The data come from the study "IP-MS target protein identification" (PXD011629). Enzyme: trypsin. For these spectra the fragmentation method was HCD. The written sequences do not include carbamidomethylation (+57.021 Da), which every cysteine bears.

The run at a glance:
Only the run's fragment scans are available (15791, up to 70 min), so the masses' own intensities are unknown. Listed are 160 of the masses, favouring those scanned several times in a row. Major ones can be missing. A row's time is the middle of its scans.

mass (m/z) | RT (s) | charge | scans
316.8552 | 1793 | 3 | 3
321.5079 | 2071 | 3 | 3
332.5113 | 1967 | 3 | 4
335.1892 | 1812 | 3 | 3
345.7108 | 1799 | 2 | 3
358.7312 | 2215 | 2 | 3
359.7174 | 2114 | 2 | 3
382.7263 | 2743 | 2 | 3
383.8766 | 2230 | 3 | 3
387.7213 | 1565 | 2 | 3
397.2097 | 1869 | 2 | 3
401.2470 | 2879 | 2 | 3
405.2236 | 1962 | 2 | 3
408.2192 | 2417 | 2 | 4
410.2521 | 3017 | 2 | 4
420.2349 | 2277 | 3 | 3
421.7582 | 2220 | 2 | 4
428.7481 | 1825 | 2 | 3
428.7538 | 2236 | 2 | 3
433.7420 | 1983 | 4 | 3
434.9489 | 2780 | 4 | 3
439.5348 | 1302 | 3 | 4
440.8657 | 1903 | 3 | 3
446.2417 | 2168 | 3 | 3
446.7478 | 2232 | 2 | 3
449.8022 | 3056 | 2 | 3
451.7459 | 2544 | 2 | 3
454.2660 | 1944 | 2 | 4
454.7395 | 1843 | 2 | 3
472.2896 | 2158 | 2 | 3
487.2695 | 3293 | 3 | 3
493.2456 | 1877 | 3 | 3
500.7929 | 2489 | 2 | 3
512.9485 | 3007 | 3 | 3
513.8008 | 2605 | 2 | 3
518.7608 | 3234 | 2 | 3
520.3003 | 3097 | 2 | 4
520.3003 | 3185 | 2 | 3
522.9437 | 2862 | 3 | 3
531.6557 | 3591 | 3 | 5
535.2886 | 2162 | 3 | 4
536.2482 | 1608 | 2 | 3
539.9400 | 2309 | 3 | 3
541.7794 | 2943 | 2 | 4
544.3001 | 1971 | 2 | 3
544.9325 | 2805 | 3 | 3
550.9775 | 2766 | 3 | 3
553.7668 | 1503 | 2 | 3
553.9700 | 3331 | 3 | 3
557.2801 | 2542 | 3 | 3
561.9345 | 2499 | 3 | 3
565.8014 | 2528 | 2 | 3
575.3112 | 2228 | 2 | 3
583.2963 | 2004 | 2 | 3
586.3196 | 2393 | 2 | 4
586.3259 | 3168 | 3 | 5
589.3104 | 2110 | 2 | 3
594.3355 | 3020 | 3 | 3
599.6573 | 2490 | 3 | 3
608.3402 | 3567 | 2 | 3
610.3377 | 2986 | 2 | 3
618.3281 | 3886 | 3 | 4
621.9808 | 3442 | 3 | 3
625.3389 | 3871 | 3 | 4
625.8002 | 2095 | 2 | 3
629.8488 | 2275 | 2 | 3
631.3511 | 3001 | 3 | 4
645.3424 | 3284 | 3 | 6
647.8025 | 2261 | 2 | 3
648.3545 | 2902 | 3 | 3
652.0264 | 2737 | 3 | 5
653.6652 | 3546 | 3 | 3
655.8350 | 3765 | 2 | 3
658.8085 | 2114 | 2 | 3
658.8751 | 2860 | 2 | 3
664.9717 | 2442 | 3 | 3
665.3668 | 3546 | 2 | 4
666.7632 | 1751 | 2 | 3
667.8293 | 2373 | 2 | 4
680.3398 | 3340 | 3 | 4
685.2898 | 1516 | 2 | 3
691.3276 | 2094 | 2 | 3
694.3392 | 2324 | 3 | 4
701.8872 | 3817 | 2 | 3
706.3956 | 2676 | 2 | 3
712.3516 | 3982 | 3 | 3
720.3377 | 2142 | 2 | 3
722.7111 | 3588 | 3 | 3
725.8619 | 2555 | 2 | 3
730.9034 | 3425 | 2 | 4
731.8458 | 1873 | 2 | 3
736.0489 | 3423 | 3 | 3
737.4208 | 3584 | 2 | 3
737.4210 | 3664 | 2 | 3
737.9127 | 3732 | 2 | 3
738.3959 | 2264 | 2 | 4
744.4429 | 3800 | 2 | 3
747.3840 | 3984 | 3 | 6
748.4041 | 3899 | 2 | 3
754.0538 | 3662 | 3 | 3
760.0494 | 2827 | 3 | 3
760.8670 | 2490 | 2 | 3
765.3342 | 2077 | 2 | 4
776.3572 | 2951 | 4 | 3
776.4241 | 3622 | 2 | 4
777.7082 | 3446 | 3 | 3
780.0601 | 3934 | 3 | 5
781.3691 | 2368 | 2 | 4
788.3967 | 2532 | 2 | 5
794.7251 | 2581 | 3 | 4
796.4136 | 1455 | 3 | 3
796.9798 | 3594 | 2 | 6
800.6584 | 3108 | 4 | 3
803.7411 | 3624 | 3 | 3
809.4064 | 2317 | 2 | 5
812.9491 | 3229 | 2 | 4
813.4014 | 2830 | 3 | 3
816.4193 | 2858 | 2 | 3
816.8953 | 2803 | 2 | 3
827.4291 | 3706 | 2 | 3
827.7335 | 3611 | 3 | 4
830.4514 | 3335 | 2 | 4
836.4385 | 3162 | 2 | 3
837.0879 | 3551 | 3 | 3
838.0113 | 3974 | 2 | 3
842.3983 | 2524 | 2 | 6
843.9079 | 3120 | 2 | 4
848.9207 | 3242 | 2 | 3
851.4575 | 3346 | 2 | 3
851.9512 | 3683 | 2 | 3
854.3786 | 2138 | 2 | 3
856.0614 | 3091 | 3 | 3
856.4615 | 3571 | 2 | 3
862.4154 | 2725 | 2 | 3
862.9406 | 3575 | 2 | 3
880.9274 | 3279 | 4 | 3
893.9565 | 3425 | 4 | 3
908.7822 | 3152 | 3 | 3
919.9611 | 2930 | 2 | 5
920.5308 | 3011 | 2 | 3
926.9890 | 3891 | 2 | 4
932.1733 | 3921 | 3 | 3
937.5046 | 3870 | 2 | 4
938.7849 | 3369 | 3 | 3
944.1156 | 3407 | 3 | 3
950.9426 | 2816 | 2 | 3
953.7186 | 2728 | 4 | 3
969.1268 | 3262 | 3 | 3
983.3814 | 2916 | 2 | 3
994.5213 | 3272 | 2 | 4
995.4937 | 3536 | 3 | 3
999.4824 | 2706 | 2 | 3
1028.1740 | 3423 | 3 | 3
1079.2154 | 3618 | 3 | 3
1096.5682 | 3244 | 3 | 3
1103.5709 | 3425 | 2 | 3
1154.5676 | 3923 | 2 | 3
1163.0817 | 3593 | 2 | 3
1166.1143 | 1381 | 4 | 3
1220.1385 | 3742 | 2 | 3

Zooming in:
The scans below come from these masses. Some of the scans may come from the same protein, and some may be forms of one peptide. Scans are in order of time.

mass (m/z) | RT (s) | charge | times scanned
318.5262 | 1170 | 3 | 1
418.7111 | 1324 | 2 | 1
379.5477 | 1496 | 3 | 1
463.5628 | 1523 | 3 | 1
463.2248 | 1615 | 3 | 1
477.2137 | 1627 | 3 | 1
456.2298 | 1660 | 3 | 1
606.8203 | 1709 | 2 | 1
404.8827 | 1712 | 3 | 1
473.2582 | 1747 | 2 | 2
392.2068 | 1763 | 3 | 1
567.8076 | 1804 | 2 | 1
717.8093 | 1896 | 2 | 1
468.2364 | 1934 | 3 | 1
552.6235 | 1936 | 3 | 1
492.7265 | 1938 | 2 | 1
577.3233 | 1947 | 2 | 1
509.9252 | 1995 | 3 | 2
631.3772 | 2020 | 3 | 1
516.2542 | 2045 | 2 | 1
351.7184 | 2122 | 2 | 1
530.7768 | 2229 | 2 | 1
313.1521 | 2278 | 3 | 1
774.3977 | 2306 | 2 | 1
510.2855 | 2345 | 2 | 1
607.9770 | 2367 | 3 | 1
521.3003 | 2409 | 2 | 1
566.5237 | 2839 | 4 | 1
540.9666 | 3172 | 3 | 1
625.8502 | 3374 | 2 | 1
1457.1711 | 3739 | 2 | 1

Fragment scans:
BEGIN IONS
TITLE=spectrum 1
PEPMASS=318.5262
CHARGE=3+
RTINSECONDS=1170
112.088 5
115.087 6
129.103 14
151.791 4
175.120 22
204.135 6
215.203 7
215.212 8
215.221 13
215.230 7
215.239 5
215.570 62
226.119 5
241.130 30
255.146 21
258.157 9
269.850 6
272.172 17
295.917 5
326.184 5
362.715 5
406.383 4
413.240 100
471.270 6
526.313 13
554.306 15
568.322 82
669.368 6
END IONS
Top candidate: KTRPQAPR
How sure: firm
Close rivals: none
Protein: Endoplasmic reticulum junction formation protein lunapark (LNPK, Q9C0E8, Homo sapiens) (or a close relative)
Peaks accounted for: 413.240 is y7++, 568.322 is y5+, 175.120 is y1+, 255.146 is y2-NH3+, 272.172 is y2+, 258.157 is TR internal, 471.270 is y4+, 226.119 is PQ internal, 112.088 is imm. R-NH3, 326.184 is y3-NH3+, 362.715 is y6++

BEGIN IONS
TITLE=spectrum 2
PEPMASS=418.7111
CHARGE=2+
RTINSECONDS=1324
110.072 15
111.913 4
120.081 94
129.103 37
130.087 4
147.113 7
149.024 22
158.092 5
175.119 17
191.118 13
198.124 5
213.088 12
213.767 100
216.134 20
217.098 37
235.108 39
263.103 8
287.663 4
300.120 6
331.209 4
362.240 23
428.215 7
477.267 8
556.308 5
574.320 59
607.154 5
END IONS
Top candidate: FDPDSKK
How sure: good
Close rivals: none
Protein: Endoplasmic reticulum junction formation protein lunapark (LNPK, Q9C0E8, Homo sapiens) (or a close relative)
Peaks accounted for: 120.081 is imm. F, 574.320 is y5+, 235.108 is a2+, 129.103 is y1-H2O+, 362.240 is y3+, 216.134 is SK internal, 213.088 is DP internal, 477.267 is y4+, 263.103 is b2+, 428.215 is PDSK internal, 147.113 is y1+, 300.120 is PDS internal, 198.124 is SK-H2O internal, 556.308 is y5-H2O+, 130.087 is y1-NH3+, 287.663 is y5++

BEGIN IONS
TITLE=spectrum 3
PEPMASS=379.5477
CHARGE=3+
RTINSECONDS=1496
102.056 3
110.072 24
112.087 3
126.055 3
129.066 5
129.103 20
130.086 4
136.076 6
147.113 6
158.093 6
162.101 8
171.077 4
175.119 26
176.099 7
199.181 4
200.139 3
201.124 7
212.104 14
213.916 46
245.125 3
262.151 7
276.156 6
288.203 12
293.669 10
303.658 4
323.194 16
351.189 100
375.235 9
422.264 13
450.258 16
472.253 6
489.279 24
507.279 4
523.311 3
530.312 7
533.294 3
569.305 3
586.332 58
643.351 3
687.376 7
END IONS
Top candidate: RGHVTPNLSR
How sure: firm
Close rivals: none
Protein: Protein Aster-A (GRAMD1A, Q96CP6, Homo sapiens)
Peaks accounted for: 351.189 is b3+, 586.332 is y5+, 175.119 is y1+, 489.279 is y4+, 110.072 is imm. H, 323.194 is a3+, 450.258 is b4+, 212.104 is PN internal, 422.264 is a4+, 293.669 is y5++, 375.235 is y3+, 687.376 is y6+, 201.124 is VT internal, 176.099 is b3++, 262.151 is y2+, 472.253 is y4-NH3+, 276.156 is b5++, 158.093 is y1-NH3+, 533.294 is b5-H2O+, 569.305 is y5-NH3+, 245.125 is y2-NH3+, 112.087 is imm. R-NH3

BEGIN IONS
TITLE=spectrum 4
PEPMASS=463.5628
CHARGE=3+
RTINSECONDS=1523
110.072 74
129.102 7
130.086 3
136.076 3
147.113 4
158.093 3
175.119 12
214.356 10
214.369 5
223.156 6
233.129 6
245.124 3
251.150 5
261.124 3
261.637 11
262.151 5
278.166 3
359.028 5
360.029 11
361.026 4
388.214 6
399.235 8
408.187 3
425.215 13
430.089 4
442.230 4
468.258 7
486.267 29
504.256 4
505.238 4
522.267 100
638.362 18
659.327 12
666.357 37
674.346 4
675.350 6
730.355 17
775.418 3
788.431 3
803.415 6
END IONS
Top candidate: RIESPM(+15.99)HPYSR
How sure: firm
Close rivals: none
Protein: ATP-dependent zinc metalloprotease YME1L1 (YME1L1, Q96TA2, Homo sapiens)
Peaks accounted for: 522.267 is y4+, 110.072 is imm. H, 666.357 is b6-CH4SO+, 486.267 is b4+, 730.355 is b6+, 425.215 is y3+, 175.119 is y1+, 659.327 is y5+, 261.637 is y4++, 399.235 is b3+, 468.258 is b4-H2O+, 233.129 is PY-CO internal, 803.415 is b7-CH4SO+, 262.151 is y2+, 505.238 is y4-NH3+, 442.230 is parent-CH4SO+++, 504.256 is y4-H2O+, 158.093 is y1-NH3+, 245.124 is y2-NH3+, 261.124 is PY internal, 408.187 is y3-NH3+, 136.076 is imm. Y

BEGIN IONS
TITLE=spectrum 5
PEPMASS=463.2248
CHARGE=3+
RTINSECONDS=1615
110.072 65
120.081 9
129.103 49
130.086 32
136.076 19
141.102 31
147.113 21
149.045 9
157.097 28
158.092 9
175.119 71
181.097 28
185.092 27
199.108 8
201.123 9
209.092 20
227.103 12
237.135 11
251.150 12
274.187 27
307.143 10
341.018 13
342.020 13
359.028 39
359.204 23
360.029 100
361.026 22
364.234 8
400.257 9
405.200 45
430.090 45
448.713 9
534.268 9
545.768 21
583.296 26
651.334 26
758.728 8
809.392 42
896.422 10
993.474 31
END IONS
Top candidate: EPAPPSPESHSPR
How sure: firm
Close rivals: none
Protein: Acyl-CoA-binding domain-containing protein 4 (ACBD4, Q8NC06, Homo sapiens)
Peaks accounted for: 175.119 is y1+, 110.072 is imm. H, 405.200 is y7++, 809.392 is y7+, 993.474 is y9+, 583.296 is y5+, 359.204 is y3+, 545.768 is y10++, 209.092 is b2-H2O+, 227.103 is b2+, 896.422 is y8+, 158.092 is y1-NH3+, 448.713 is y8++, 199.108 is a2+

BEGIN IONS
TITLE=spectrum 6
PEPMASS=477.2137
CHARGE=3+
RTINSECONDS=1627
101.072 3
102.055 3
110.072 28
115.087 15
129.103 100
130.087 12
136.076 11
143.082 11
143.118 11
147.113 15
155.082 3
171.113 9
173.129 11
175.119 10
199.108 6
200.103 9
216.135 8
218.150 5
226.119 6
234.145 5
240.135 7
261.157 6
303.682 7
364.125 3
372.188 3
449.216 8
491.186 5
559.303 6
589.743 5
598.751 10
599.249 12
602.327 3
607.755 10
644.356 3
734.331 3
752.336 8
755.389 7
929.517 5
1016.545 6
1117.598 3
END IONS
Top candidate: no reliable match

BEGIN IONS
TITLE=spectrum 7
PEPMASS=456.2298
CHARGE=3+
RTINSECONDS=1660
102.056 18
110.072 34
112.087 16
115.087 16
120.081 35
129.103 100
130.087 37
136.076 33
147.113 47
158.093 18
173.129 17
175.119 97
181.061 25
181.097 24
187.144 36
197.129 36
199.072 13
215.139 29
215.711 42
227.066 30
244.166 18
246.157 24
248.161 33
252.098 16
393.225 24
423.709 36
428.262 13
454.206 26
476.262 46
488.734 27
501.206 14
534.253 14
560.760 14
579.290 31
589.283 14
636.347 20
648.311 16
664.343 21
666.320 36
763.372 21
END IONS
Top candidate: KTQYEEHIYR
How sure: tentative
Close rivals: none
Protein: Paired amphipathic helix protein Sin3a (SIN3A, Q96ST3, Homo sapiens), if the peptide is right
Peaks accounted for: 175.119 is y1+, 423.709 is y6++, 110.072 is imm. H, 136.076 is imm. Y, 158.093 is y1-NH3+, 102.056 is imm. E, 112.087 is imm. R-NH3, 560.760 is y8-NH3++

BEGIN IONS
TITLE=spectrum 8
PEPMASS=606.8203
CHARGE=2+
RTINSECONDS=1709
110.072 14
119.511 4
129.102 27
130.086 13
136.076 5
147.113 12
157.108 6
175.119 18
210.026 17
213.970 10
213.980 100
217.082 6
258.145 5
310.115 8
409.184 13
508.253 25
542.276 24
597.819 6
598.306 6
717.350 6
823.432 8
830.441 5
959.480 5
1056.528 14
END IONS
Top candidate: RPEIPTEQSR
How sure: firm
Close rivals: none
Protein: ER membrane protein complex subunit 1 (EMC1, Q8N766, Homo sapiens)
Peaks accounted for: 175.119 is y1+, 1056.528 is y9+, 823.432 is b7+, 598.306 is parent-NH3++, 157.108 is y1-H2O+, 597.819 is parent-H2O++, 717.350 is y6+, 830.441 is y7+, 959.480 is y8+

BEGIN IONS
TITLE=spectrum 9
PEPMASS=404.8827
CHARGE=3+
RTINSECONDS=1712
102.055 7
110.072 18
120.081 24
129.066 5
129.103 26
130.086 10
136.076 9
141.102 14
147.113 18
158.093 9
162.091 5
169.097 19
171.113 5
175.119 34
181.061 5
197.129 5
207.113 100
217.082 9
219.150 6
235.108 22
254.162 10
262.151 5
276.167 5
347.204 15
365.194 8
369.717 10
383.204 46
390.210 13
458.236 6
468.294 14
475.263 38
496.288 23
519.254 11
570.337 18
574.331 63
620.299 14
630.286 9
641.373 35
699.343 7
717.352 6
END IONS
Top candidate: RPEIPTEQSR
How sure: firm
Close rivals: none
Protein: ER membrane protein complex subunit 1 (EMC1, Q8N766, Homo sapiens)
Peaks accounted for: 383.204 is b3+, 175.119 is y1+, 496.288 is b4+, 468.294 is a4+, 620.299 is y5+, 390.210 is y3+, 519.254 is y4+, 254.162 is b2+, 158.093 is y1-NH3+, 365.194 is b3-H2O+, 699.343 is y6-H2O+, 102.055 is imm. E, 717.352 is y6+, 262.151 is y2+

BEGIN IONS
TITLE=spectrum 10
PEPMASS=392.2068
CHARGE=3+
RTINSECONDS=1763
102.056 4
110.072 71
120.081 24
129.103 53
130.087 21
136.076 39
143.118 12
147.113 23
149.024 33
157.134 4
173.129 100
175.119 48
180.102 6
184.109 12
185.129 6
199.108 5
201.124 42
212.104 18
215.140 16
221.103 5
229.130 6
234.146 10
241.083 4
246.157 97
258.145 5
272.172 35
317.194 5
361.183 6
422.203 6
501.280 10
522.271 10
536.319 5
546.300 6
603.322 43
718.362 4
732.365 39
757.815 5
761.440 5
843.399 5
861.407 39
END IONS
Top candidate: LSLEEGGKDAR
How sure: firm
Close rivals: none
Protein: Protein Aster-A (GRAMD1A, Q96CP6, Homo sapiens)
Peaks accounted for: 173.129 is a2+, 246.157 is y2+, 175.119 is y1+, 603.322 is y6+, 201.124 is b2+, 861.407 is y8+, 732.365 is y7+, 546.300 is y5+, 229.130 is y2-NH3+, 361.183 is y3+, 422.203 is y8-H2O++, 843.399 is y8-H2O+, 102.056 is imm. E

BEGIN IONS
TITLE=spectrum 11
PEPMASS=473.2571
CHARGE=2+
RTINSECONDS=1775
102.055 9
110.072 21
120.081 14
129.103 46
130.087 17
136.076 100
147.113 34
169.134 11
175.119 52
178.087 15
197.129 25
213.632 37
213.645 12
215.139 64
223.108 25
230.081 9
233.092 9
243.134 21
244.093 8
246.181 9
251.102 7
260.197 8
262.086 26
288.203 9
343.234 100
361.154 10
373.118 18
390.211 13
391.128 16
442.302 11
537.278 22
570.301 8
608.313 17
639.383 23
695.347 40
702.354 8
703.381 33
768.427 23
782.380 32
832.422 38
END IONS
Top candidate: IENM(+15.99)VPVK
How sure: firm
Close rivals: none
Protein: Cytochrome c oxidase assembly protein COX11, mitochondrial (COX11, Q9Y6N1, Homo sapiens)
Peaks accounted for: 343.234 is y3+, 215.139 is a2+, 129.103 is y1-H2O+, 832.422 is y7+, 147.113 is y1+, 703.381 is y6+, 782.380 is b7-NH3+, 768.427 is y7-CH4SO+, 639.383 is y6-CH4SO+, 243.134 is b2+, 373.118 is ENM(+15.99)-H2O internal, 130.087 is y1-NH3+, 391.128 is ENM(+15.99) internal, 442.302 is y4+, 361.154 is NM(+15.99)V internal, 102.055 is imm. E, 246.181 is y2+

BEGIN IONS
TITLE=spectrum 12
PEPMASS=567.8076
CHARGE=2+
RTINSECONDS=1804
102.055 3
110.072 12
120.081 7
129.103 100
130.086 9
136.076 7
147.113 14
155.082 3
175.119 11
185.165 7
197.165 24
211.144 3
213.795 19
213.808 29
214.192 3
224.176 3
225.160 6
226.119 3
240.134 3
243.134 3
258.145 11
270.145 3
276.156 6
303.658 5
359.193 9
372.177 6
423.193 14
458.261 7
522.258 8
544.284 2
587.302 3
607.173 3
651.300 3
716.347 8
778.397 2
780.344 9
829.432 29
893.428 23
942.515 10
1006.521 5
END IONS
Top candidate: KILEEVM(+15.99)EK
How sure: firm
Close rivals: none
Protein: Endoplasmic reticulum junction formation protein lunapark (LNPK, Q9C0E8, Homo sapiens)
Peaks accounted for: 129.103 is y1-H2O+, 829.432 is y7-CH4SO+, 893.428 is y7+, 423.193 is y3+, 147.113 is y1+, 258.145 is y2-H2O+, 942.515 is y8-CH4SO+, 359.193 is y3-CH4SO+, 780.344 is y6+, 130.086 is y1-NH3+, 716.347 is y6-CH4SO+, 522.258 is y4+, 458.261 is y4-CH4SO+, 372.177 is LEE internal, 225.160 is b2-NH3+, 276.156 is y2+, 1006.521 is y8+, 102.055 is imm. E, 587.302 is y5-CH4SO+, 224.176 is b2-H2O+, 214.192 is a2+, 651.300 is y5+

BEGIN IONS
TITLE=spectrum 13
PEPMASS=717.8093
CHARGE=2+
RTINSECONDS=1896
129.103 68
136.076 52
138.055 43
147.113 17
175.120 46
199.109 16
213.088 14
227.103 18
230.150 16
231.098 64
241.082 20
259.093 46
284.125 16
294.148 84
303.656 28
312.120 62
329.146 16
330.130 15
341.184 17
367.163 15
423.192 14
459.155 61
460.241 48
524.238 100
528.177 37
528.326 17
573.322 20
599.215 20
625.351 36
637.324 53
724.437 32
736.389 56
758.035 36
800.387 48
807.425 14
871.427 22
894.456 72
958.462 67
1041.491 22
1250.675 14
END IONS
Top candidate: EEAM(+15.99)SAYITEM(+15.99)K
How sure: firm
Close rivals: none
Protein: Acyl-CoA-binding domain-containing protein 4 (ACBD4, Q8NC06, Homo sapiens)
Peaks accounted for: 524.238 is y4+, 294.148 is y2+, 894.456 is y8-CH4SO+, 129.103 is y1-H2O+, 958.462 is y8+, 231.098 is a2+, 312.120 is b3-H2O+, 459.155 is b4-H2O+, 736.389 is y6-CH4SO+, 637.324 is y5+, 136.076 is imm. Y, 800.387 is y6+, 460.241 is y4-CH4SO+, 259.093 is b2+, 871.427 is y7+, 1041.491 is y9-CH4SO+, 241.082 is b2-H2O+, 573.322 is y5-CH4SO+, 147.113 is y1+, 230.150 is y2-CH4SO+, 330.130 is b3+, 807.425 is y7-CH4SO+, 423.192 is y3+

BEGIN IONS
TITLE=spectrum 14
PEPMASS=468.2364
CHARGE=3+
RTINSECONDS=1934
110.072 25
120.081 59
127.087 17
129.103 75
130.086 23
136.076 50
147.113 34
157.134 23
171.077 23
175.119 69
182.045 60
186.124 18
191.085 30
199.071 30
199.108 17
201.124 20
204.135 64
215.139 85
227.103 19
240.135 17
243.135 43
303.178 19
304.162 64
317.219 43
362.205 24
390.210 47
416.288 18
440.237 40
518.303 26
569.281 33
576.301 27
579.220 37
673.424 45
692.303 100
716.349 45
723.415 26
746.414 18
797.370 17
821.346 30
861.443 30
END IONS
Top candidate: NNEALDDLKSQR
How sure: good
Close rivals: none
Protein: Endoplasmic reticulum junction formation protein lunapark (LNPK, Q9C0E8, Homo sapiens)
Peaks accounted for: 175.119 is y1+, 390.210 is y3+, 861.443 is y7+, 518.303 is y4+, 303.178 is y2+, 746.414 is y6+

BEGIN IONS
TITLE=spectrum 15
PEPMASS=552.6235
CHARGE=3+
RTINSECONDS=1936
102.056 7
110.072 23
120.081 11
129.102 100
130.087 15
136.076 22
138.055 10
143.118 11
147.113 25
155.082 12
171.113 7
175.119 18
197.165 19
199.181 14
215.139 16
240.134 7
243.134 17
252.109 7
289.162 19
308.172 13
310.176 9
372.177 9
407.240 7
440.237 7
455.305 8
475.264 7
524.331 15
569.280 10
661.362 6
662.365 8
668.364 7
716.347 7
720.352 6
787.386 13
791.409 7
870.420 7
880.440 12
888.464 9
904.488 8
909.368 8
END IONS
Top candidate: KILEEVM(+15.99)EKETYK
How sure: good
Close rivals: none
Protein: Endoplasmic reticulum junction formation protein lunapark (LNPK, Q9C0E8, Homo sapiens)
Peaks accounted for: 129.102 is y1-H2O+, 147.113 is y1+, 136.076 is imm. Y, 130.087 is y1-NH3+, 880.440 is y7-CH4SO+, 310.176 is y2+, 102.056 is imm. E, 668.364 is y5+

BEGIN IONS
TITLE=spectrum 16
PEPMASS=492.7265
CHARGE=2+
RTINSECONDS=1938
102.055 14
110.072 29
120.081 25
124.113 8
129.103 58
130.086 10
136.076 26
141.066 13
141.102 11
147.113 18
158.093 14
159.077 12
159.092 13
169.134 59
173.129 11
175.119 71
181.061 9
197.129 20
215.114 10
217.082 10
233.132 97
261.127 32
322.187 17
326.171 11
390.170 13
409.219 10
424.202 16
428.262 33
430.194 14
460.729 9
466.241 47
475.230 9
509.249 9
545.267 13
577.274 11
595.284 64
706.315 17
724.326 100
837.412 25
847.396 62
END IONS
Top candidate: M(+15.99)LEEGSFR
How sure: firm
Close rivals: none
Protein: Derlin-2 (DERL2, Q9GZP9, Homo sapiens) (or a close relative)
Peaks accounted for: 724.326 is y6+, 233.132 is a2+, 175.119 is y1+, 595.284 is y5+, 466.241 is y4+, 261.127 is b2+, 120.081 is imm. F, 837.412 is y7+, 197.129 is b2-CH4SO+, 706.315 is y6-H2O+, 322.187 is y2+, 102.055 is imm. E, 158.093 is y1-NH3+, 390.170 is b3+, 577.274 is y5-H2O+, 326.171 is b3-CH4SO+, 409.219 is y3+, 460.729 is parent-CH4SO++

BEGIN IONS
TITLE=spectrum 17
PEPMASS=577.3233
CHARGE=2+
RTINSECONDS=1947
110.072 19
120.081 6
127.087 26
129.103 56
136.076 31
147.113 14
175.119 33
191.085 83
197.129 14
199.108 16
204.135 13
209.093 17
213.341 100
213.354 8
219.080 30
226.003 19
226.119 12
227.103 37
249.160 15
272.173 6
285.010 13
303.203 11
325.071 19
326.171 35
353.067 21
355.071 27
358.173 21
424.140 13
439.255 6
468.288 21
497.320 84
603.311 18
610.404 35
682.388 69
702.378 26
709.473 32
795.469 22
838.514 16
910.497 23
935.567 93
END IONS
Top candidate: M(+15.99)APEVLPKPR
How sure: firm
Close rivals: none
Protein: Cytochrome c oxidase subunit 6C (COX6C, P09669, Homo sapiens)
Peaks accounted for: 935.567 is y8+, 497.320 is y4+, 191.085 is a2+, 326.171 is PEV internal, 610.404 is y5+, 175.119 is y1+, 709.473 is y6+, 219.080 is b2+, 468.288 is y8++, 838.514 is y7+, 439.255 is PEVL internal, 272.173 is y2+

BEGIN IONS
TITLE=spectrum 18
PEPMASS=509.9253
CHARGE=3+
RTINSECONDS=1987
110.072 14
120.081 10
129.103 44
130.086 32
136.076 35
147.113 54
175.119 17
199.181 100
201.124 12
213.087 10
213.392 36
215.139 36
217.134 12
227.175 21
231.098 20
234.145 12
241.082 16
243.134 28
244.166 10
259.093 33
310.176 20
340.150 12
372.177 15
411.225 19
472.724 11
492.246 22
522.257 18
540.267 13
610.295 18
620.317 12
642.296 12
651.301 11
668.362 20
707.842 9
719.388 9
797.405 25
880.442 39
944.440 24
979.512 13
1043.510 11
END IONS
Compared with scan 15, the neutral mass is about 128.09 Da lighter. Shared peaks include that scan's y1+, y2+ and y5+.
Top candidate: ILEEVM(+15.99)EKETYK
How sure: firm
Close rivals: none
Protein: Endoplasmic reticulum junction formation protein lunapark (LNPK, Q9C0E8, Homo sapiens)
Peaks accounted for: 199.181 is a2+, 147.113 is y1+, 129.103 is y1-H2O+, 880.442 is y7-CH4SO+, 215.139 is LE-CO internal, 136.076 is imm. Y, 259.093 is EE internal, 130.086 is y1-NH3+, 243.134 is LE internal, 797.405 is y6+, 944.440 is y7+, 227.175 is b2+, 231.098 is ET internal, 310.176 is y2+, 668.362 is y5+, 411.225 is y3+, 522.257 is y8++, 241.082 is EE-H2O internal, 372.177 is LEE internal, 540.267 is y4+, 979.512 is y8-CH4SO+, 642.296 is y10-H2O++, 651.301 is y10++, 1043.510 is y8+, 472.724 is y7++, 213.087 is ET-H2O internal, 707.842 is y11++

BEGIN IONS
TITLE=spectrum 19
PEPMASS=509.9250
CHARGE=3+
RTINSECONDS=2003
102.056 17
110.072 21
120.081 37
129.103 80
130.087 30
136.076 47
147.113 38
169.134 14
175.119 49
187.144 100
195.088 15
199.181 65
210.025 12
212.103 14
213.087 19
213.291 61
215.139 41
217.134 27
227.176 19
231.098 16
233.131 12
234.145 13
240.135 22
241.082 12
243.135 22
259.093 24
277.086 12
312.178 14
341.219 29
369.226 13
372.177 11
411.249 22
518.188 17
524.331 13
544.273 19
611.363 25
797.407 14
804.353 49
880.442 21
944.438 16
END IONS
Same precursor as scan 18 and at about the same time. The peaks in common include scan 18's b2+, y1+, y6+ and y7+.
Top candidate: ILEEVM(+15.99)EKETYK
How sure: good
Close rivals: none
Protein: Endoplasmic reticulum junction formation protein lunapark (LNPK, Q9C0E8, Homo sapiens)
Peaks accounted for: 129.103 is y1-H2O+, 199.181 is a2+, 136.076 is imm. Y, 147.113 is y1+, 130.087 is y1-NH3+, 880.442 is y7-CH4SO+, 227.176 is b2+, 102.056 is imm. E, 944.438 is y7+, 797.407 is y6+, 372.177 is LEE internal

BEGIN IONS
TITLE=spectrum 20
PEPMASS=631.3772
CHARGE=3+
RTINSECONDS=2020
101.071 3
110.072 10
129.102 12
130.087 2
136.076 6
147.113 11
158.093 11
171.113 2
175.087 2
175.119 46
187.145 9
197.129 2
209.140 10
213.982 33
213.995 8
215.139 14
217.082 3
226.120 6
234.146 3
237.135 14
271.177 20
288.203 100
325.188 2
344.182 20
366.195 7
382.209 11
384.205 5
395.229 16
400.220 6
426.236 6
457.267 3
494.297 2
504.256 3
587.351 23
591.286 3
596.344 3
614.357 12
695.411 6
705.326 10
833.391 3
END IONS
Top candidate: none found

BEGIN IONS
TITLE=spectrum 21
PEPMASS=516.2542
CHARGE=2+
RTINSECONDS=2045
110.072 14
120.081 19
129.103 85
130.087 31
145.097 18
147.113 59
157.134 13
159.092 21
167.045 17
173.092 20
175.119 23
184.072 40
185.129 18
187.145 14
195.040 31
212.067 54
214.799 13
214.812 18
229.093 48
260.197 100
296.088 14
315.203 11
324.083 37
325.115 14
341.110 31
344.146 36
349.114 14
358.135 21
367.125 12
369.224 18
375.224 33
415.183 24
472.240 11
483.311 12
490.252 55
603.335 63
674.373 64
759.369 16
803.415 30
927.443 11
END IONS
Relative to scan 14, the neutral mass is about 371.19 Da lighter. Shifted by that mass: scan 14's y4+ to 147.113 (y1+ here), y6+ to 375.224 (y3+ here), y7+ to 490.252 (y4+ here).
Top candidate: NNEALDDLK
How sure: firm
Close rivals: none
Protein: Endoplasmic reticulum junction formation protein lunapark (LNPK, Q9C0E8, Homo sapiens)
Peaks accounted for: 260.197 is y2+, 129.103 is y1-H2O+, 674.373 is y6+, 603.335 is y5+, 147.113 is y1+, 490.252 is y4+, 212.067 is b2-NH3+, 229.093 is b2+, 344.146 is LDD internal, 375.224 is y3+, 130.087 is y1-NH3+, 341.110 is b3-NH3+, 803.415 is y7+, 415.183 is ALDD internal, 358.135 is b3+, 185.129 is AL internal, 157.134 is AL-CO internal, 472.240 is y4-H2O+

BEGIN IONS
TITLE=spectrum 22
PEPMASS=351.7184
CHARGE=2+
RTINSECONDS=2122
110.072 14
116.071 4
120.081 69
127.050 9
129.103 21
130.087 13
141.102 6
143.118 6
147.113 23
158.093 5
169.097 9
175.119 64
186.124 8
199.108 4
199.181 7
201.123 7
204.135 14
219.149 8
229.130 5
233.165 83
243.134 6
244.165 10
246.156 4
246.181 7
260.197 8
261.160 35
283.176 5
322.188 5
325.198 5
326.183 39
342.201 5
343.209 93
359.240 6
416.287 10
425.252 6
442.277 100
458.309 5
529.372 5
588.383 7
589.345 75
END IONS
Top candidate: not identified

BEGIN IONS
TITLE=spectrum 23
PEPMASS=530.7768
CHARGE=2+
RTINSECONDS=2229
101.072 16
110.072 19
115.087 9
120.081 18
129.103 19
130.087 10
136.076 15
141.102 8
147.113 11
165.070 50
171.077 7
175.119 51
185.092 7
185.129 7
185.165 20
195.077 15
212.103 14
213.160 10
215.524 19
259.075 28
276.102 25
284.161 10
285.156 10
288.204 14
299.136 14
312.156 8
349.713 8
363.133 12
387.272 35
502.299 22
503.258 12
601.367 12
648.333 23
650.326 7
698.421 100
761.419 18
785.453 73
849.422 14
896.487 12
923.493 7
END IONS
Top candidate: M(+15.99)QSPVDVIR
How sure: firm
Close rivals: none
Protein: Polypeptide N-acetylgalactosaminyltransferase 12 (GALNT12, Q8IXK2, Homo sapiens)
Peaks accounted for: 698.421 is y6+, 785.453 is y7+, 175.119 is y1+, 387.272 is y3+, 259.075 is b2-NH3+, 276.102 is b2+, 502.299 is y4+, 185.165 is VI-CO internal, 101.072 is imm. Q, 212.103 is b2-CH4SO+, 299.136 is b3-CH4SO+, 288.204 is y2+, 896.487 is y8-NH3+, 601.367 is y5+, 363.133 is b3+, 213.160 is VI internal, 284.161 is SPV internal, 312.156 is PVD internal, 349.713 is y6++, 185.092 is SP internal

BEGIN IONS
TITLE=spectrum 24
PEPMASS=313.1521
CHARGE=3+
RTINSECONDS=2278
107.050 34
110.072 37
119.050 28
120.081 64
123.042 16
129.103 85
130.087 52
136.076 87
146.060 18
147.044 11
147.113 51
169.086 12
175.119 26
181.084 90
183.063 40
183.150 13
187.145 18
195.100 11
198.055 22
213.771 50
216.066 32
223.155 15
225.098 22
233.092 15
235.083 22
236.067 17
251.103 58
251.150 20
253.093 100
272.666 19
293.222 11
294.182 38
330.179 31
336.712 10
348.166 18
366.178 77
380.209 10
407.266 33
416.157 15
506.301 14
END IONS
Top candidate: DYDHLFK
How sure: firm
Close rivals: none
Protein: Ras-related protein Rab-35 (RAB35, Q15286, Homo sapiens)
Peaks accounted for: 136.076 is imm. Y, 129.103 is y1-H2O+, 366.178 is DHL internal, 120.081 is imm. F, 251.103 is a2+, 130.087 is y1-NH3+, 147.113 is y1+, 294.182 is y2+, 110.072 is imm. H, 407.266 is y3+, 330.179 is y5++, 272.666 is y4++, 416.157 is YDH internal

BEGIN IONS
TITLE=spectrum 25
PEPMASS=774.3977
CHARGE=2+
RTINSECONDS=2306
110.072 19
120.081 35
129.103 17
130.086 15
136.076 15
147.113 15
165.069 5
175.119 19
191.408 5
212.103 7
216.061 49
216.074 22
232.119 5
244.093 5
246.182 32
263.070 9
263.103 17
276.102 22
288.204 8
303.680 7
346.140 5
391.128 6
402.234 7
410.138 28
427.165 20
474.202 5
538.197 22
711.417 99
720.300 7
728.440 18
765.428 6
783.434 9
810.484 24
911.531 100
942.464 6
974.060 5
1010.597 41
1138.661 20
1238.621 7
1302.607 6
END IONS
Top candidate: FDM(+15.99)QVTVPRPDVK
How sure: firm
Close rivals: none
Protein: ATP-dependent zinc metalloprotease YME1L1 (YME1L1, Q96TA2, Homo sapiens)
Peaks accounted for: 911.531 is y8+, 711.417 is y6+, 1010.597 is y9+, 120.081 is imm. F, 246.182 is y2+, 410.138 is b3+, 810.484 is y7+, 276.102 is M(+15.99)Q internal, 538.197 is b4+, 1138.661 is y10+, 263.103 is b2+, 129.103 is y1-H2O+, 147.113 is y1+, 130.086 is y1-NH3+, 263.070 is DM(+15.99) internal, 720.300 is b6-H2O+, 1238.621 is b11-CH4SO+, 1302.607 is b11+, 391.128 is DM(+15.99)Q internal, 346.140 is b3-CH4SO+, 474.202 is b4-CH4SO+

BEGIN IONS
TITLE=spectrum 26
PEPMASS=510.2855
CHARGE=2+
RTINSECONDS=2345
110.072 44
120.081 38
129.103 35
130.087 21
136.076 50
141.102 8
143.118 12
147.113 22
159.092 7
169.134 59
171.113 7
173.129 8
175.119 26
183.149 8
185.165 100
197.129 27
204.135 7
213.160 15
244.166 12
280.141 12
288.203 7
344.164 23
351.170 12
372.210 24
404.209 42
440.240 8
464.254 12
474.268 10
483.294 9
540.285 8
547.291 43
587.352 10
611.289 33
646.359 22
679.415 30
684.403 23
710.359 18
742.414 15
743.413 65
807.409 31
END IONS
Top candidate: VIPVM(+15.99)LM(+15.99)GK
How sure: firm
Close rivals: none
Protein: Adenosine 3'-phospho 5'-phosphosulfate transporter 1 (SLC35B2, Q8TB61, Homo sapiens)
Peaks accounted for: 185.165 is a2+, 743.413 is y7-CH4SO+, 547.291 is y5-CH4SO+, 404.209 is y7++, 129.103 is y1-H2O+, 611.289 is y5+, 807.409 is y7+, 372.210 is y7-CH4SO++, 344.164 is PVM(+15.99) internal, 646.359 is y6-CH4SO+, 147.113 is y1+, 130.087 is y1-NH3+, 710.359 is y6+, 213.160 is b2+, 464.254 is y4+, 351.170 is y3+, 204.135 is y2+

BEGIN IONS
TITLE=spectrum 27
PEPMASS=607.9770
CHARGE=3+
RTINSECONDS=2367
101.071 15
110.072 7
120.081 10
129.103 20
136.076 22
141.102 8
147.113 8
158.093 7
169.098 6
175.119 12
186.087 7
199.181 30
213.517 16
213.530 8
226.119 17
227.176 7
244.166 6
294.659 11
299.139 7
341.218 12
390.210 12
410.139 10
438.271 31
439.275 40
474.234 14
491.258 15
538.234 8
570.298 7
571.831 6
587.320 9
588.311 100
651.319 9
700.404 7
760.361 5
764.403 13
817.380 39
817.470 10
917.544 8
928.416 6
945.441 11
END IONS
Top candidate: IIKDFM(+15.99)IQGGDPTGTGR
How sure: firm
Close rivals: none
Protein: Peptidyl-prolyl cis-trans isomerase-like 1 (PPIL1, Q9Y3C6, Homo sapiens)
Peaks accounted for: 588.311 is y6+, 817.380 is y9+, 199.181 is a2+, 491.258 is y5+, 101.071 is imm. Q, 474.234 is y5-NH3+, 764.403 is b6+, 390.210 is y4+, 175.119 is y1+, 945.441 is y10+, 294.659 is y6++, 410.139 is DFM(+15.99) internal, 120.081 is imm. F, 538.234 is KDFM(+15.99) internal, 227.176 is b2+, 700.404 is b6-CH4SO+, 186.087 is QG internal, 570.298 is y6-H2O+, 158.093 is y1-NH3+, 928.416 is y10-NH3+, 760.361 is y8+

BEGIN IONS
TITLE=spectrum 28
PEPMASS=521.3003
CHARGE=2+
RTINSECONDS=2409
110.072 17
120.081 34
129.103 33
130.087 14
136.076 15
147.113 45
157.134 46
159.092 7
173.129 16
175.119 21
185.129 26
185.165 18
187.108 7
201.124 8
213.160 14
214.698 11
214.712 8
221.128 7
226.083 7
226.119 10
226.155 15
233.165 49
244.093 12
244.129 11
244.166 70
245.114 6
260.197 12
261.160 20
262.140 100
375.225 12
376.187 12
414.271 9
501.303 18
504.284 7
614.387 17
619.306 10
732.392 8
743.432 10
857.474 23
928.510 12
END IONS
Top candidate: LANELSGLPK
How sure: firm
Close rivals: none
Protein: Polypeptide N-acetylgalactosaminyltransferase 12 (GALNT12, Q8IXK2, Homo sapiens)
Peaks accounted for: 244.166 is y2+, 157.134 is a2+, 147.113 is y1+, 129.103 is y1-H2O+, 185.129 is b2+, 857.474 is y8+, 501.303 is y5+, 614.387 is y6+, 226.155 is y2-H2O+, 130.087 is y1-NH3+, 928.510 is y9+, 743.432 is y7+, 414.271 is y4+

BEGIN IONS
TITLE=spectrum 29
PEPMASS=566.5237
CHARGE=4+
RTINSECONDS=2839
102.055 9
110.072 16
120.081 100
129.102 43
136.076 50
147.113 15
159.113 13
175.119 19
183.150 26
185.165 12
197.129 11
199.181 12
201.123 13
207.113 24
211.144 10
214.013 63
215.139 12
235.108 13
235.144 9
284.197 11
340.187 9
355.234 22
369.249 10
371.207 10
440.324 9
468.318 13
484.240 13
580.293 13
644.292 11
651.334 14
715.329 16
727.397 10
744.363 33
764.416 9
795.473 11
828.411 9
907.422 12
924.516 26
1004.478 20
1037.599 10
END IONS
Top candidate: FSVLNSQHM(+15.99)FEVLAAM(+15.99)NHR
How sure: good
Close rivals: none
Protein: FAST kinase domain-containing protein 2, mitochondrial (FASTKD2, Q9NYY8, Homo sapiens)
Peaks accounted for: 120.081 is imm. F, 207.113 is a2+, 355.234 is VLAA internal, 175.119 is y1+, 715.329 is y6+, 110.072 is imm. H, 651.334 is y6-CH4SO+, 580.293 is y5-CH4SO+, 235.108 is b2+, 284.197 is VLA internal, 644.292 is y5+, 828.411 is y7+, 764.416 is y7-CH4SO+, 102.055 is imm. E

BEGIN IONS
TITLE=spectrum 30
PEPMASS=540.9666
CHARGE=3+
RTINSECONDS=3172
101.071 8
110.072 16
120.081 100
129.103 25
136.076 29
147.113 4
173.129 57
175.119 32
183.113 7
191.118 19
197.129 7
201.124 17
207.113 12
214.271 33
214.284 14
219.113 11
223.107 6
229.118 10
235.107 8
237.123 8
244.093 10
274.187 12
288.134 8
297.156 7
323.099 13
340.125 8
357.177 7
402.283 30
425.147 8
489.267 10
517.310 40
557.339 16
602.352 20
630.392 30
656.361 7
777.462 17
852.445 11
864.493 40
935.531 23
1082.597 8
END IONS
Top candidate: LKVEDALSYLDQVK
How sure: good
Close rivals: none
Protein: Paired amphipathic helix protein Sin3a (SIN3A, Q96ST3, Homo sapiens)
Peaks accounted for: 136.076 is imm. Y, 129.103 is y1-H2O+, 602.352 is y5+, 852.445 is y7+, 489.267 is y4+, 101.071 is imm. Q, 656.361 is b6+, 147.113 is y1+

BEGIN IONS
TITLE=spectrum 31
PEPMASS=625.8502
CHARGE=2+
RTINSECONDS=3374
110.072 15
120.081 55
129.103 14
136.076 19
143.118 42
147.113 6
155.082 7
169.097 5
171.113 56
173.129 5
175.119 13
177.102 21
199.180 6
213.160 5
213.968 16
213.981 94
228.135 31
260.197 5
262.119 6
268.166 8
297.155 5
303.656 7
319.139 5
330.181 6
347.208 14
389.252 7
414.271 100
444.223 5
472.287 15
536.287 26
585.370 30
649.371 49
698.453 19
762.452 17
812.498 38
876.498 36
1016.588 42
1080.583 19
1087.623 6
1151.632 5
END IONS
Top candidate: VAGFNLLM(+15.99)TLR
How sure: firm
Close rivals: none
Protein: T cell receptor alpha chain constant (TRAC, P01848, Homo sapiens) (or a close relative)
Peaks accounted for: 171.113 is b2+, 120.081 is imm. F, 649.371 is y5+, 1016.588 is y9-CH4SO+, 143.118 is a2+, 812.498 is y7-CH4SO+, 876.498 is y7+, 228.135 is b3+, 585.370 is y5-CH4SO+, 536.287 is y4+, 1080.583 is y9+, 698.453 is y6-CH4SO+, 762.452 is y6+, 472.287 is y4-CH4SO+, 175.119 is y1+, 389.252 is y3+, 262.119 is FN internal, 1087.623 is y10-CH4SO+, 1151.632 is y10+, 319.139 is GFN internal

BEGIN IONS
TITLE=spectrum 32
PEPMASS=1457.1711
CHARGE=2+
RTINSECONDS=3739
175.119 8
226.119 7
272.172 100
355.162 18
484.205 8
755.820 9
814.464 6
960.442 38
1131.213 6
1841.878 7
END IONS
Top candidate: LNPQEEVDM(+15.99)PVFFYIDPEFAEDPR
How sure: tentative
Close rivals: none
Protein: Cytochrome c oxidase assembly protein COX11, mitochondrial (COX11, Q9Y6N1, Homo sapiens), if the peptide is right
Peaks accounted for: 272.172 is y2+, 960.442 is y8+, 355.162 is PQE internal, 175.119 is y1+, 484.205 is PQEE internal, 226.119 is PQ internal, 1841.878 is y15+

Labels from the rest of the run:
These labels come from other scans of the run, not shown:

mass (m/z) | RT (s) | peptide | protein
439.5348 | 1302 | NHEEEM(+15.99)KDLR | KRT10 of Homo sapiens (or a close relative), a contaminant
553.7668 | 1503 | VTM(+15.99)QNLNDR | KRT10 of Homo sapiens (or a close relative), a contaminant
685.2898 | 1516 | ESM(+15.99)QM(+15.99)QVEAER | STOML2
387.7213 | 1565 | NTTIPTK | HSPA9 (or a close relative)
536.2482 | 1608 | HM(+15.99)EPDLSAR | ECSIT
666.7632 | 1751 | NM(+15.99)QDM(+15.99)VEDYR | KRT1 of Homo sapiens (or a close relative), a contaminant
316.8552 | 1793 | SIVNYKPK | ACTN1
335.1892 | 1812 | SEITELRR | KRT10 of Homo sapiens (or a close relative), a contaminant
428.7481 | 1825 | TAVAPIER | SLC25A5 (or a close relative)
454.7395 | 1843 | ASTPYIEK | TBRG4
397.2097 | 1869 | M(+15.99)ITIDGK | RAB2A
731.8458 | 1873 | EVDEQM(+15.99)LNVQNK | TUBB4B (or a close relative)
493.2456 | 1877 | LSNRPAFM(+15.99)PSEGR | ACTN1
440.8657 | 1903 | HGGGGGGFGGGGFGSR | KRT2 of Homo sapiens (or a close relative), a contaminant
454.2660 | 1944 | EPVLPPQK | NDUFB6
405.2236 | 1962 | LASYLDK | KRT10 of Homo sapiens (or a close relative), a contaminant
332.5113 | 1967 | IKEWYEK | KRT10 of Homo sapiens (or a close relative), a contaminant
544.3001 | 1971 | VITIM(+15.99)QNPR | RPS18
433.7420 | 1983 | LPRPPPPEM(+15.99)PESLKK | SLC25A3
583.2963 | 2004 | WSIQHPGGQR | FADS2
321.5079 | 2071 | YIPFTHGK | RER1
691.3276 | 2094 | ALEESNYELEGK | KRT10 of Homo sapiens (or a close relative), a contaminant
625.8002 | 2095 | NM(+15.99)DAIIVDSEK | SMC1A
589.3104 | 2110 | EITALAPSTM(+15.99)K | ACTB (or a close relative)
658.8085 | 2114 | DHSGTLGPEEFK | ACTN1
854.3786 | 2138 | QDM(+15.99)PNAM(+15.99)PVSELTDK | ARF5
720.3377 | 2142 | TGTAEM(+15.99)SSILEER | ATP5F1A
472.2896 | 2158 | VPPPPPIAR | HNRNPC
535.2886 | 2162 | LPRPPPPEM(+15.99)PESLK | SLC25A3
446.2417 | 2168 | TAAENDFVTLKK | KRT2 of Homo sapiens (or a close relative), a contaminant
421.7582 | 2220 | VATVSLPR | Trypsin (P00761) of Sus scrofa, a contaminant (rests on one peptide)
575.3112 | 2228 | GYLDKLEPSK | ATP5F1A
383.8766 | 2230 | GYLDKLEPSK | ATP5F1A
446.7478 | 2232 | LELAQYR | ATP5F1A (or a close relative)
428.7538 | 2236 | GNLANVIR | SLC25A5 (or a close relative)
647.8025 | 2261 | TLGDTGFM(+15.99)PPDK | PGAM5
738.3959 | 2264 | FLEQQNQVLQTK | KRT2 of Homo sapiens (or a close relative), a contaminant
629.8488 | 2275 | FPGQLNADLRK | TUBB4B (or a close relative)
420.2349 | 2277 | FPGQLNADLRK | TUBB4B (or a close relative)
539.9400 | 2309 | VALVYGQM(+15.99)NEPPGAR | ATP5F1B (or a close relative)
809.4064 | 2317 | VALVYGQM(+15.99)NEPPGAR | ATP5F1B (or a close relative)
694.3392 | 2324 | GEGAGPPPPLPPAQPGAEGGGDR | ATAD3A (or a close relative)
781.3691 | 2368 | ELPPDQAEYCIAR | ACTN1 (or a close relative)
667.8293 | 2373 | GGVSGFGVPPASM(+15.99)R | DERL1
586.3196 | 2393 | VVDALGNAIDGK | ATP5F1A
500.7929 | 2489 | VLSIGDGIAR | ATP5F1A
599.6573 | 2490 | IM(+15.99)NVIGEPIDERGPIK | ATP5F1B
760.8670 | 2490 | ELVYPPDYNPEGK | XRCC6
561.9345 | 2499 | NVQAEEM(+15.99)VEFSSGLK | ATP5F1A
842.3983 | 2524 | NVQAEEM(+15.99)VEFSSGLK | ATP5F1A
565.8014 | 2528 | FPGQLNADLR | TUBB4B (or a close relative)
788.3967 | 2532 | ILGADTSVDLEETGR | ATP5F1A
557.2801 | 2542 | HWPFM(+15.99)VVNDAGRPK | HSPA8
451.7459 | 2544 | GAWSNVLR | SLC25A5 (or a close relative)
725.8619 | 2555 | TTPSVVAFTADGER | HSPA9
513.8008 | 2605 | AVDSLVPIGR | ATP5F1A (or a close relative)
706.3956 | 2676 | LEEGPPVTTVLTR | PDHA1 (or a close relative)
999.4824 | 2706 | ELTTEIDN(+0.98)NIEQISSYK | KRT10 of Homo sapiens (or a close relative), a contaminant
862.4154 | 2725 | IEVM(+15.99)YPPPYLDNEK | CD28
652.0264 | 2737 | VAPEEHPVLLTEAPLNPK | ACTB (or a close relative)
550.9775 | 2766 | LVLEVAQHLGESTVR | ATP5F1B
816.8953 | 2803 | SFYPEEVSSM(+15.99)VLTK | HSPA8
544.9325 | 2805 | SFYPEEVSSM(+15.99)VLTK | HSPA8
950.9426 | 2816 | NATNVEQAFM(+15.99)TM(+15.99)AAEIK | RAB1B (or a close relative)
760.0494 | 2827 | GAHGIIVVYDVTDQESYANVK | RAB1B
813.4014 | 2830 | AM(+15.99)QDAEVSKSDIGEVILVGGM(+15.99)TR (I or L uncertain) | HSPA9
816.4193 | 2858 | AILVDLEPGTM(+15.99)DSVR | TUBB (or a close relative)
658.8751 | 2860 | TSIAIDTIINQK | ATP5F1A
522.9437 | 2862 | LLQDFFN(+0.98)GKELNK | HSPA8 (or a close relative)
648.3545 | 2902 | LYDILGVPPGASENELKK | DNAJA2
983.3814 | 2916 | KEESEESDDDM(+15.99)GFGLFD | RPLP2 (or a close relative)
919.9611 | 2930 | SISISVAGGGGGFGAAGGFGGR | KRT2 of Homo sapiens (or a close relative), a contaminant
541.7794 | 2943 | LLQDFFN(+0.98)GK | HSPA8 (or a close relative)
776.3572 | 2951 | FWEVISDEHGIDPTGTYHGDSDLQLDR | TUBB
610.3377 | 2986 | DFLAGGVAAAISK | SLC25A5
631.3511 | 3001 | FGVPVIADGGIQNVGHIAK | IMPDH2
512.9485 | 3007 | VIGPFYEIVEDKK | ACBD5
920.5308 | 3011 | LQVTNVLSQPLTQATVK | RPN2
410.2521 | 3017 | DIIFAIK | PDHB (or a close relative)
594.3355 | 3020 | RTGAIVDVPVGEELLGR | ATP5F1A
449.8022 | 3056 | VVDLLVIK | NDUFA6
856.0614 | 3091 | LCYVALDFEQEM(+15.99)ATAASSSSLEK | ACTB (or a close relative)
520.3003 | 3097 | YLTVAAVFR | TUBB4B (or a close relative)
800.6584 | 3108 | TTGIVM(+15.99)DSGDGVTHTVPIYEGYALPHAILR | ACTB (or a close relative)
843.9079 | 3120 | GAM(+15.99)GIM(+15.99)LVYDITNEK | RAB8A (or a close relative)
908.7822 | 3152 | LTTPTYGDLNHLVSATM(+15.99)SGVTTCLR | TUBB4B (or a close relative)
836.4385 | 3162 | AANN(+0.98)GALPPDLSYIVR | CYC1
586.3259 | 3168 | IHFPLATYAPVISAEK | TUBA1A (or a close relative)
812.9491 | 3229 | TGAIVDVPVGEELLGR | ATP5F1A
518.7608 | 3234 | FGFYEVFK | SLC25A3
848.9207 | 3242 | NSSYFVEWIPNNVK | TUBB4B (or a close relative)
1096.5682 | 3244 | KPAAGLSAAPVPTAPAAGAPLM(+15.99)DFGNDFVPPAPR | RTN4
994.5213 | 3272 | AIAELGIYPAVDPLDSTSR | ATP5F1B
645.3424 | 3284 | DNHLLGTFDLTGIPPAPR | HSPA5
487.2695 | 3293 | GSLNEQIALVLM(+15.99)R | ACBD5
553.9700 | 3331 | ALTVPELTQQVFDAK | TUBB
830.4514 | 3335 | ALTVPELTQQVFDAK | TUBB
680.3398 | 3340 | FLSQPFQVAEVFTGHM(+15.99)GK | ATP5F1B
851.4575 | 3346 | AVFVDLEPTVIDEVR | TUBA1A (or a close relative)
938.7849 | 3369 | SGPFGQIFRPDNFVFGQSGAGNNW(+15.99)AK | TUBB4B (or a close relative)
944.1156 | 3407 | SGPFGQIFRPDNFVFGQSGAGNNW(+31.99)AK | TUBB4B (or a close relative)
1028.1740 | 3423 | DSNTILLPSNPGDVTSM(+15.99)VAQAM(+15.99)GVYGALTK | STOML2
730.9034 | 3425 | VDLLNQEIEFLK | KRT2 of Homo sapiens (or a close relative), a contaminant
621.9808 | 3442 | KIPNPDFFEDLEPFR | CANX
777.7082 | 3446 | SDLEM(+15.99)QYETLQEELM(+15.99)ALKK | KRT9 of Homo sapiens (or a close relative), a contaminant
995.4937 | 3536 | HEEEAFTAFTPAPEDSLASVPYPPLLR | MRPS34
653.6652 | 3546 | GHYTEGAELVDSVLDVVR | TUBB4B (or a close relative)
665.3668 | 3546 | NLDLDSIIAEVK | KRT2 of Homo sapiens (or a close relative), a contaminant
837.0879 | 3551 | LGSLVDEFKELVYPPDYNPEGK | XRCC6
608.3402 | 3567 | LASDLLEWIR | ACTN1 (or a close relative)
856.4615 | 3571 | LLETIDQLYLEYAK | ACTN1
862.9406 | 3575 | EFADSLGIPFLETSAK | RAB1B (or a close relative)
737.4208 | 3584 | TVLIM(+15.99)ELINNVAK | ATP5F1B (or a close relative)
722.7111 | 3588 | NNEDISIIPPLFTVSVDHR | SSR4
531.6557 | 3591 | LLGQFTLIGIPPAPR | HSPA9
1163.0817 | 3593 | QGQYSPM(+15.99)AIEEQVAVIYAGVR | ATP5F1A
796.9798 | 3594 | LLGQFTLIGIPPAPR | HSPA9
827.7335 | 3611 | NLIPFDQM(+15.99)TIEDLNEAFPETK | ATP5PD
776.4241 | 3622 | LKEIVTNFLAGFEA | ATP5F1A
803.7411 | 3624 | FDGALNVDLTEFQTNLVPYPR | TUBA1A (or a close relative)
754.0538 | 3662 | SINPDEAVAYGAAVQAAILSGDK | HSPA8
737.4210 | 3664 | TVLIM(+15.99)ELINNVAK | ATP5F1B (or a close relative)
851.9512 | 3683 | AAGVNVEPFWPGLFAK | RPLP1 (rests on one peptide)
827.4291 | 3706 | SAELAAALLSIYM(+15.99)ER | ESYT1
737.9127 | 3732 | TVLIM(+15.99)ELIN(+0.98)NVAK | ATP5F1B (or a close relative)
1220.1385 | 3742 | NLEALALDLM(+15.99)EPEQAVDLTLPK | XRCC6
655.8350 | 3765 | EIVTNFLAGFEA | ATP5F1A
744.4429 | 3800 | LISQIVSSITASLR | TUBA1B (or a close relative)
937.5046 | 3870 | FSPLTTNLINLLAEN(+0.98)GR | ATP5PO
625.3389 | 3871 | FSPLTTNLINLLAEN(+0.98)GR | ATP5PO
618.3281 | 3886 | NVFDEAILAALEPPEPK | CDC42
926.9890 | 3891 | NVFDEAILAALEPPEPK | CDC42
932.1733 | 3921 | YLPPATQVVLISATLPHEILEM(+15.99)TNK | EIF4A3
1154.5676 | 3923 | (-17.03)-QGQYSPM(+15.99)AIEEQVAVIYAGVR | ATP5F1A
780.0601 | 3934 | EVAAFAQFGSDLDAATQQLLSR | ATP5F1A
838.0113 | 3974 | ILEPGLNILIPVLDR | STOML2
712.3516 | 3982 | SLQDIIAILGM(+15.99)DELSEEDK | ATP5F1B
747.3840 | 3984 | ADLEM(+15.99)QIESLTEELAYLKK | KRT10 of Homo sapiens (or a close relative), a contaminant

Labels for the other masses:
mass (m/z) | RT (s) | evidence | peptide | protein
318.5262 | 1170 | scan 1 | KTRPQAPR | LNPK (or a close relative)
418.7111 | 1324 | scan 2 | FDPDSKK | LNPK (or a close relative)
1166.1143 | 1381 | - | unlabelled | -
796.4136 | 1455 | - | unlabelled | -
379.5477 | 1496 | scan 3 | RGHVTPNLSR | GRAMD1A
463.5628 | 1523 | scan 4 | RIESPM(+15.99)HPYSR | YME1L1
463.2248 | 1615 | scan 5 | EPAPPSPESHSPR | ACBD4
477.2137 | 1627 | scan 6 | unlabelled | -
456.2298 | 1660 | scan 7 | KTQYEEHIYR (uncertain) | SIN3A, if the peptide is right
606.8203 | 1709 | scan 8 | RPEIPTEQSR | EMC1
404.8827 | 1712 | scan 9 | RPEIPTEQSR | EMC1
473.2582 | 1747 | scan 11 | IENM(+15.99)VPVK | COX11
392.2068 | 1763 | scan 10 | LSLEEGGKDAR | GRAMD1A
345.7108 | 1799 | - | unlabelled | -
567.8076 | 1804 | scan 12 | KILEEVM(+15.99)EK | LNPK
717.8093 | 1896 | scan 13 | EEAM(+15.99)SAYITEM(+15.99)K | ACBD4
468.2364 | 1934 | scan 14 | NNEALDDLKSQR | LNPK
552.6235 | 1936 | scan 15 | KILEEVM(+15.99)EKETYK | LNPK
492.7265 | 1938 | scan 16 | M(+15.99)LEEGSFR | DERL2 (or a close relative)
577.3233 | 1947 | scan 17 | M(+15.99)APEVLPKPR | COX6C
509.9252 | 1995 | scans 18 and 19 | ILEEVM(+15.99)EKETYK | LNPK
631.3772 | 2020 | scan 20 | unlabelled | -
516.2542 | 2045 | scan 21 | NNEALDDLK | LNPK
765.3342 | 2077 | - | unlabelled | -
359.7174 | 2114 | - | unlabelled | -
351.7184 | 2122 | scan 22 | unlabelled | -
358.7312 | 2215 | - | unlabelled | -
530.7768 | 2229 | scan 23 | M(+15.99)QSPVDVIR | GALNT12
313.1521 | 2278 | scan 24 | DYDHLFK | RAB35
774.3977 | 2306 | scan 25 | FDM(+15.99)QVTVPRPDVK | YME1L1
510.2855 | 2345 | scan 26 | VIPVM(+15.99)LM(+15.99)GK | SLC35B2
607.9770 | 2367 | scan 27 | IIKDFM(+15.99)IQGGDPTGTGR | PPIL1
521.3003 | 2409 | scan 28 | LANELSGLPK | GALNT12
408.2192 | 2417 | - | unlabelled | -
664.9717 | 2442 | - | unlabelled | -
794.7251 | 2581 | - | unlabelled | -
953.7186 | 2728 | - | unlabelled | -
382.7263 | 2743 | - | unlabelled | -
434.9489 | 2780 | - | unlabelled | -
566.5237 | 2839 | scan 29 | FSVLNSQHM(+15.99)FEVLAAM(+15.99)NHR | FASTKD2
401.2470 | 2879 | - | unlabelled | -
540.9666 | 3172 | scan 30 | LKVEDALSYLDQVK | SIN3A
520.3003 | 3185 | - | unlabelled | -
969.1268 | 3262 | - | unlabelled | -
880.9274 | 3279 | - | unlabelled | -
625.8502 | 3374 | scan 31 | VAGFNLLM(+15.99)TLR | TRAC (or a close relative)
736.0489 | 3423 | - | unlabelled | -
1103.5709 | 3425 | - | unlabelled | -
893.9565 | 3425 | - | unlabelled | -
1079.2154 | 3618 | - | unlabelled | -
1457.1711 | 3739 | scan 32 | LNPQEEVDM(+15.99)PVFFYIDPEFAEDPR (uncertain) | COX11, if the peptide is right
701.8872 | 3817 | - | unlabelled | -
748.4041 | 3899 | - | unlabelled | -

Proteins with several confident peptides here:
- Scans 1, 2, 12, 14, 15, 18, 19 and 21: 7 peptides of Endoplasmic reticulum junction formation protein lunapark (LNPK, Q9C0E8, Homo sapiens). These scans cover residues 105-116, 118-130, 139-145 and 309-316 of its 428 residues. 2 of the peptides could also come from a close relative.
- Scans 3 and 10: 2 peptides of Protein Aster-A (GRAMD1A, Q96CP6, Homo sapiens). These scans cover residues 273-282 and 536-546 of its 724 residues.
- Scans 4 and 25: 2 peptides of ATP-dependent zinc metalloprotease YME1L1 (YME1L1, Q96TA2, Homo sapiens). These scans cover residues 447-457 and 498-510 of its 773 residues.
- Scans 5 and 13: 2 peptides of Acyl-CoA-binding domain-containing protein 4 (ACBD4, Q8NC06, Homo sapiens). These scans cover residues 82-93 and 161-173 of its 268 residues.
- Scans 23 and 28: 2 peptides of Polypeptide N-acetylgalactosaminyltransferase 12 (GALNT12, Q8IXK2, Homo sapiens). These scans cover residues 187-196 and 298-306 of its 581 residues.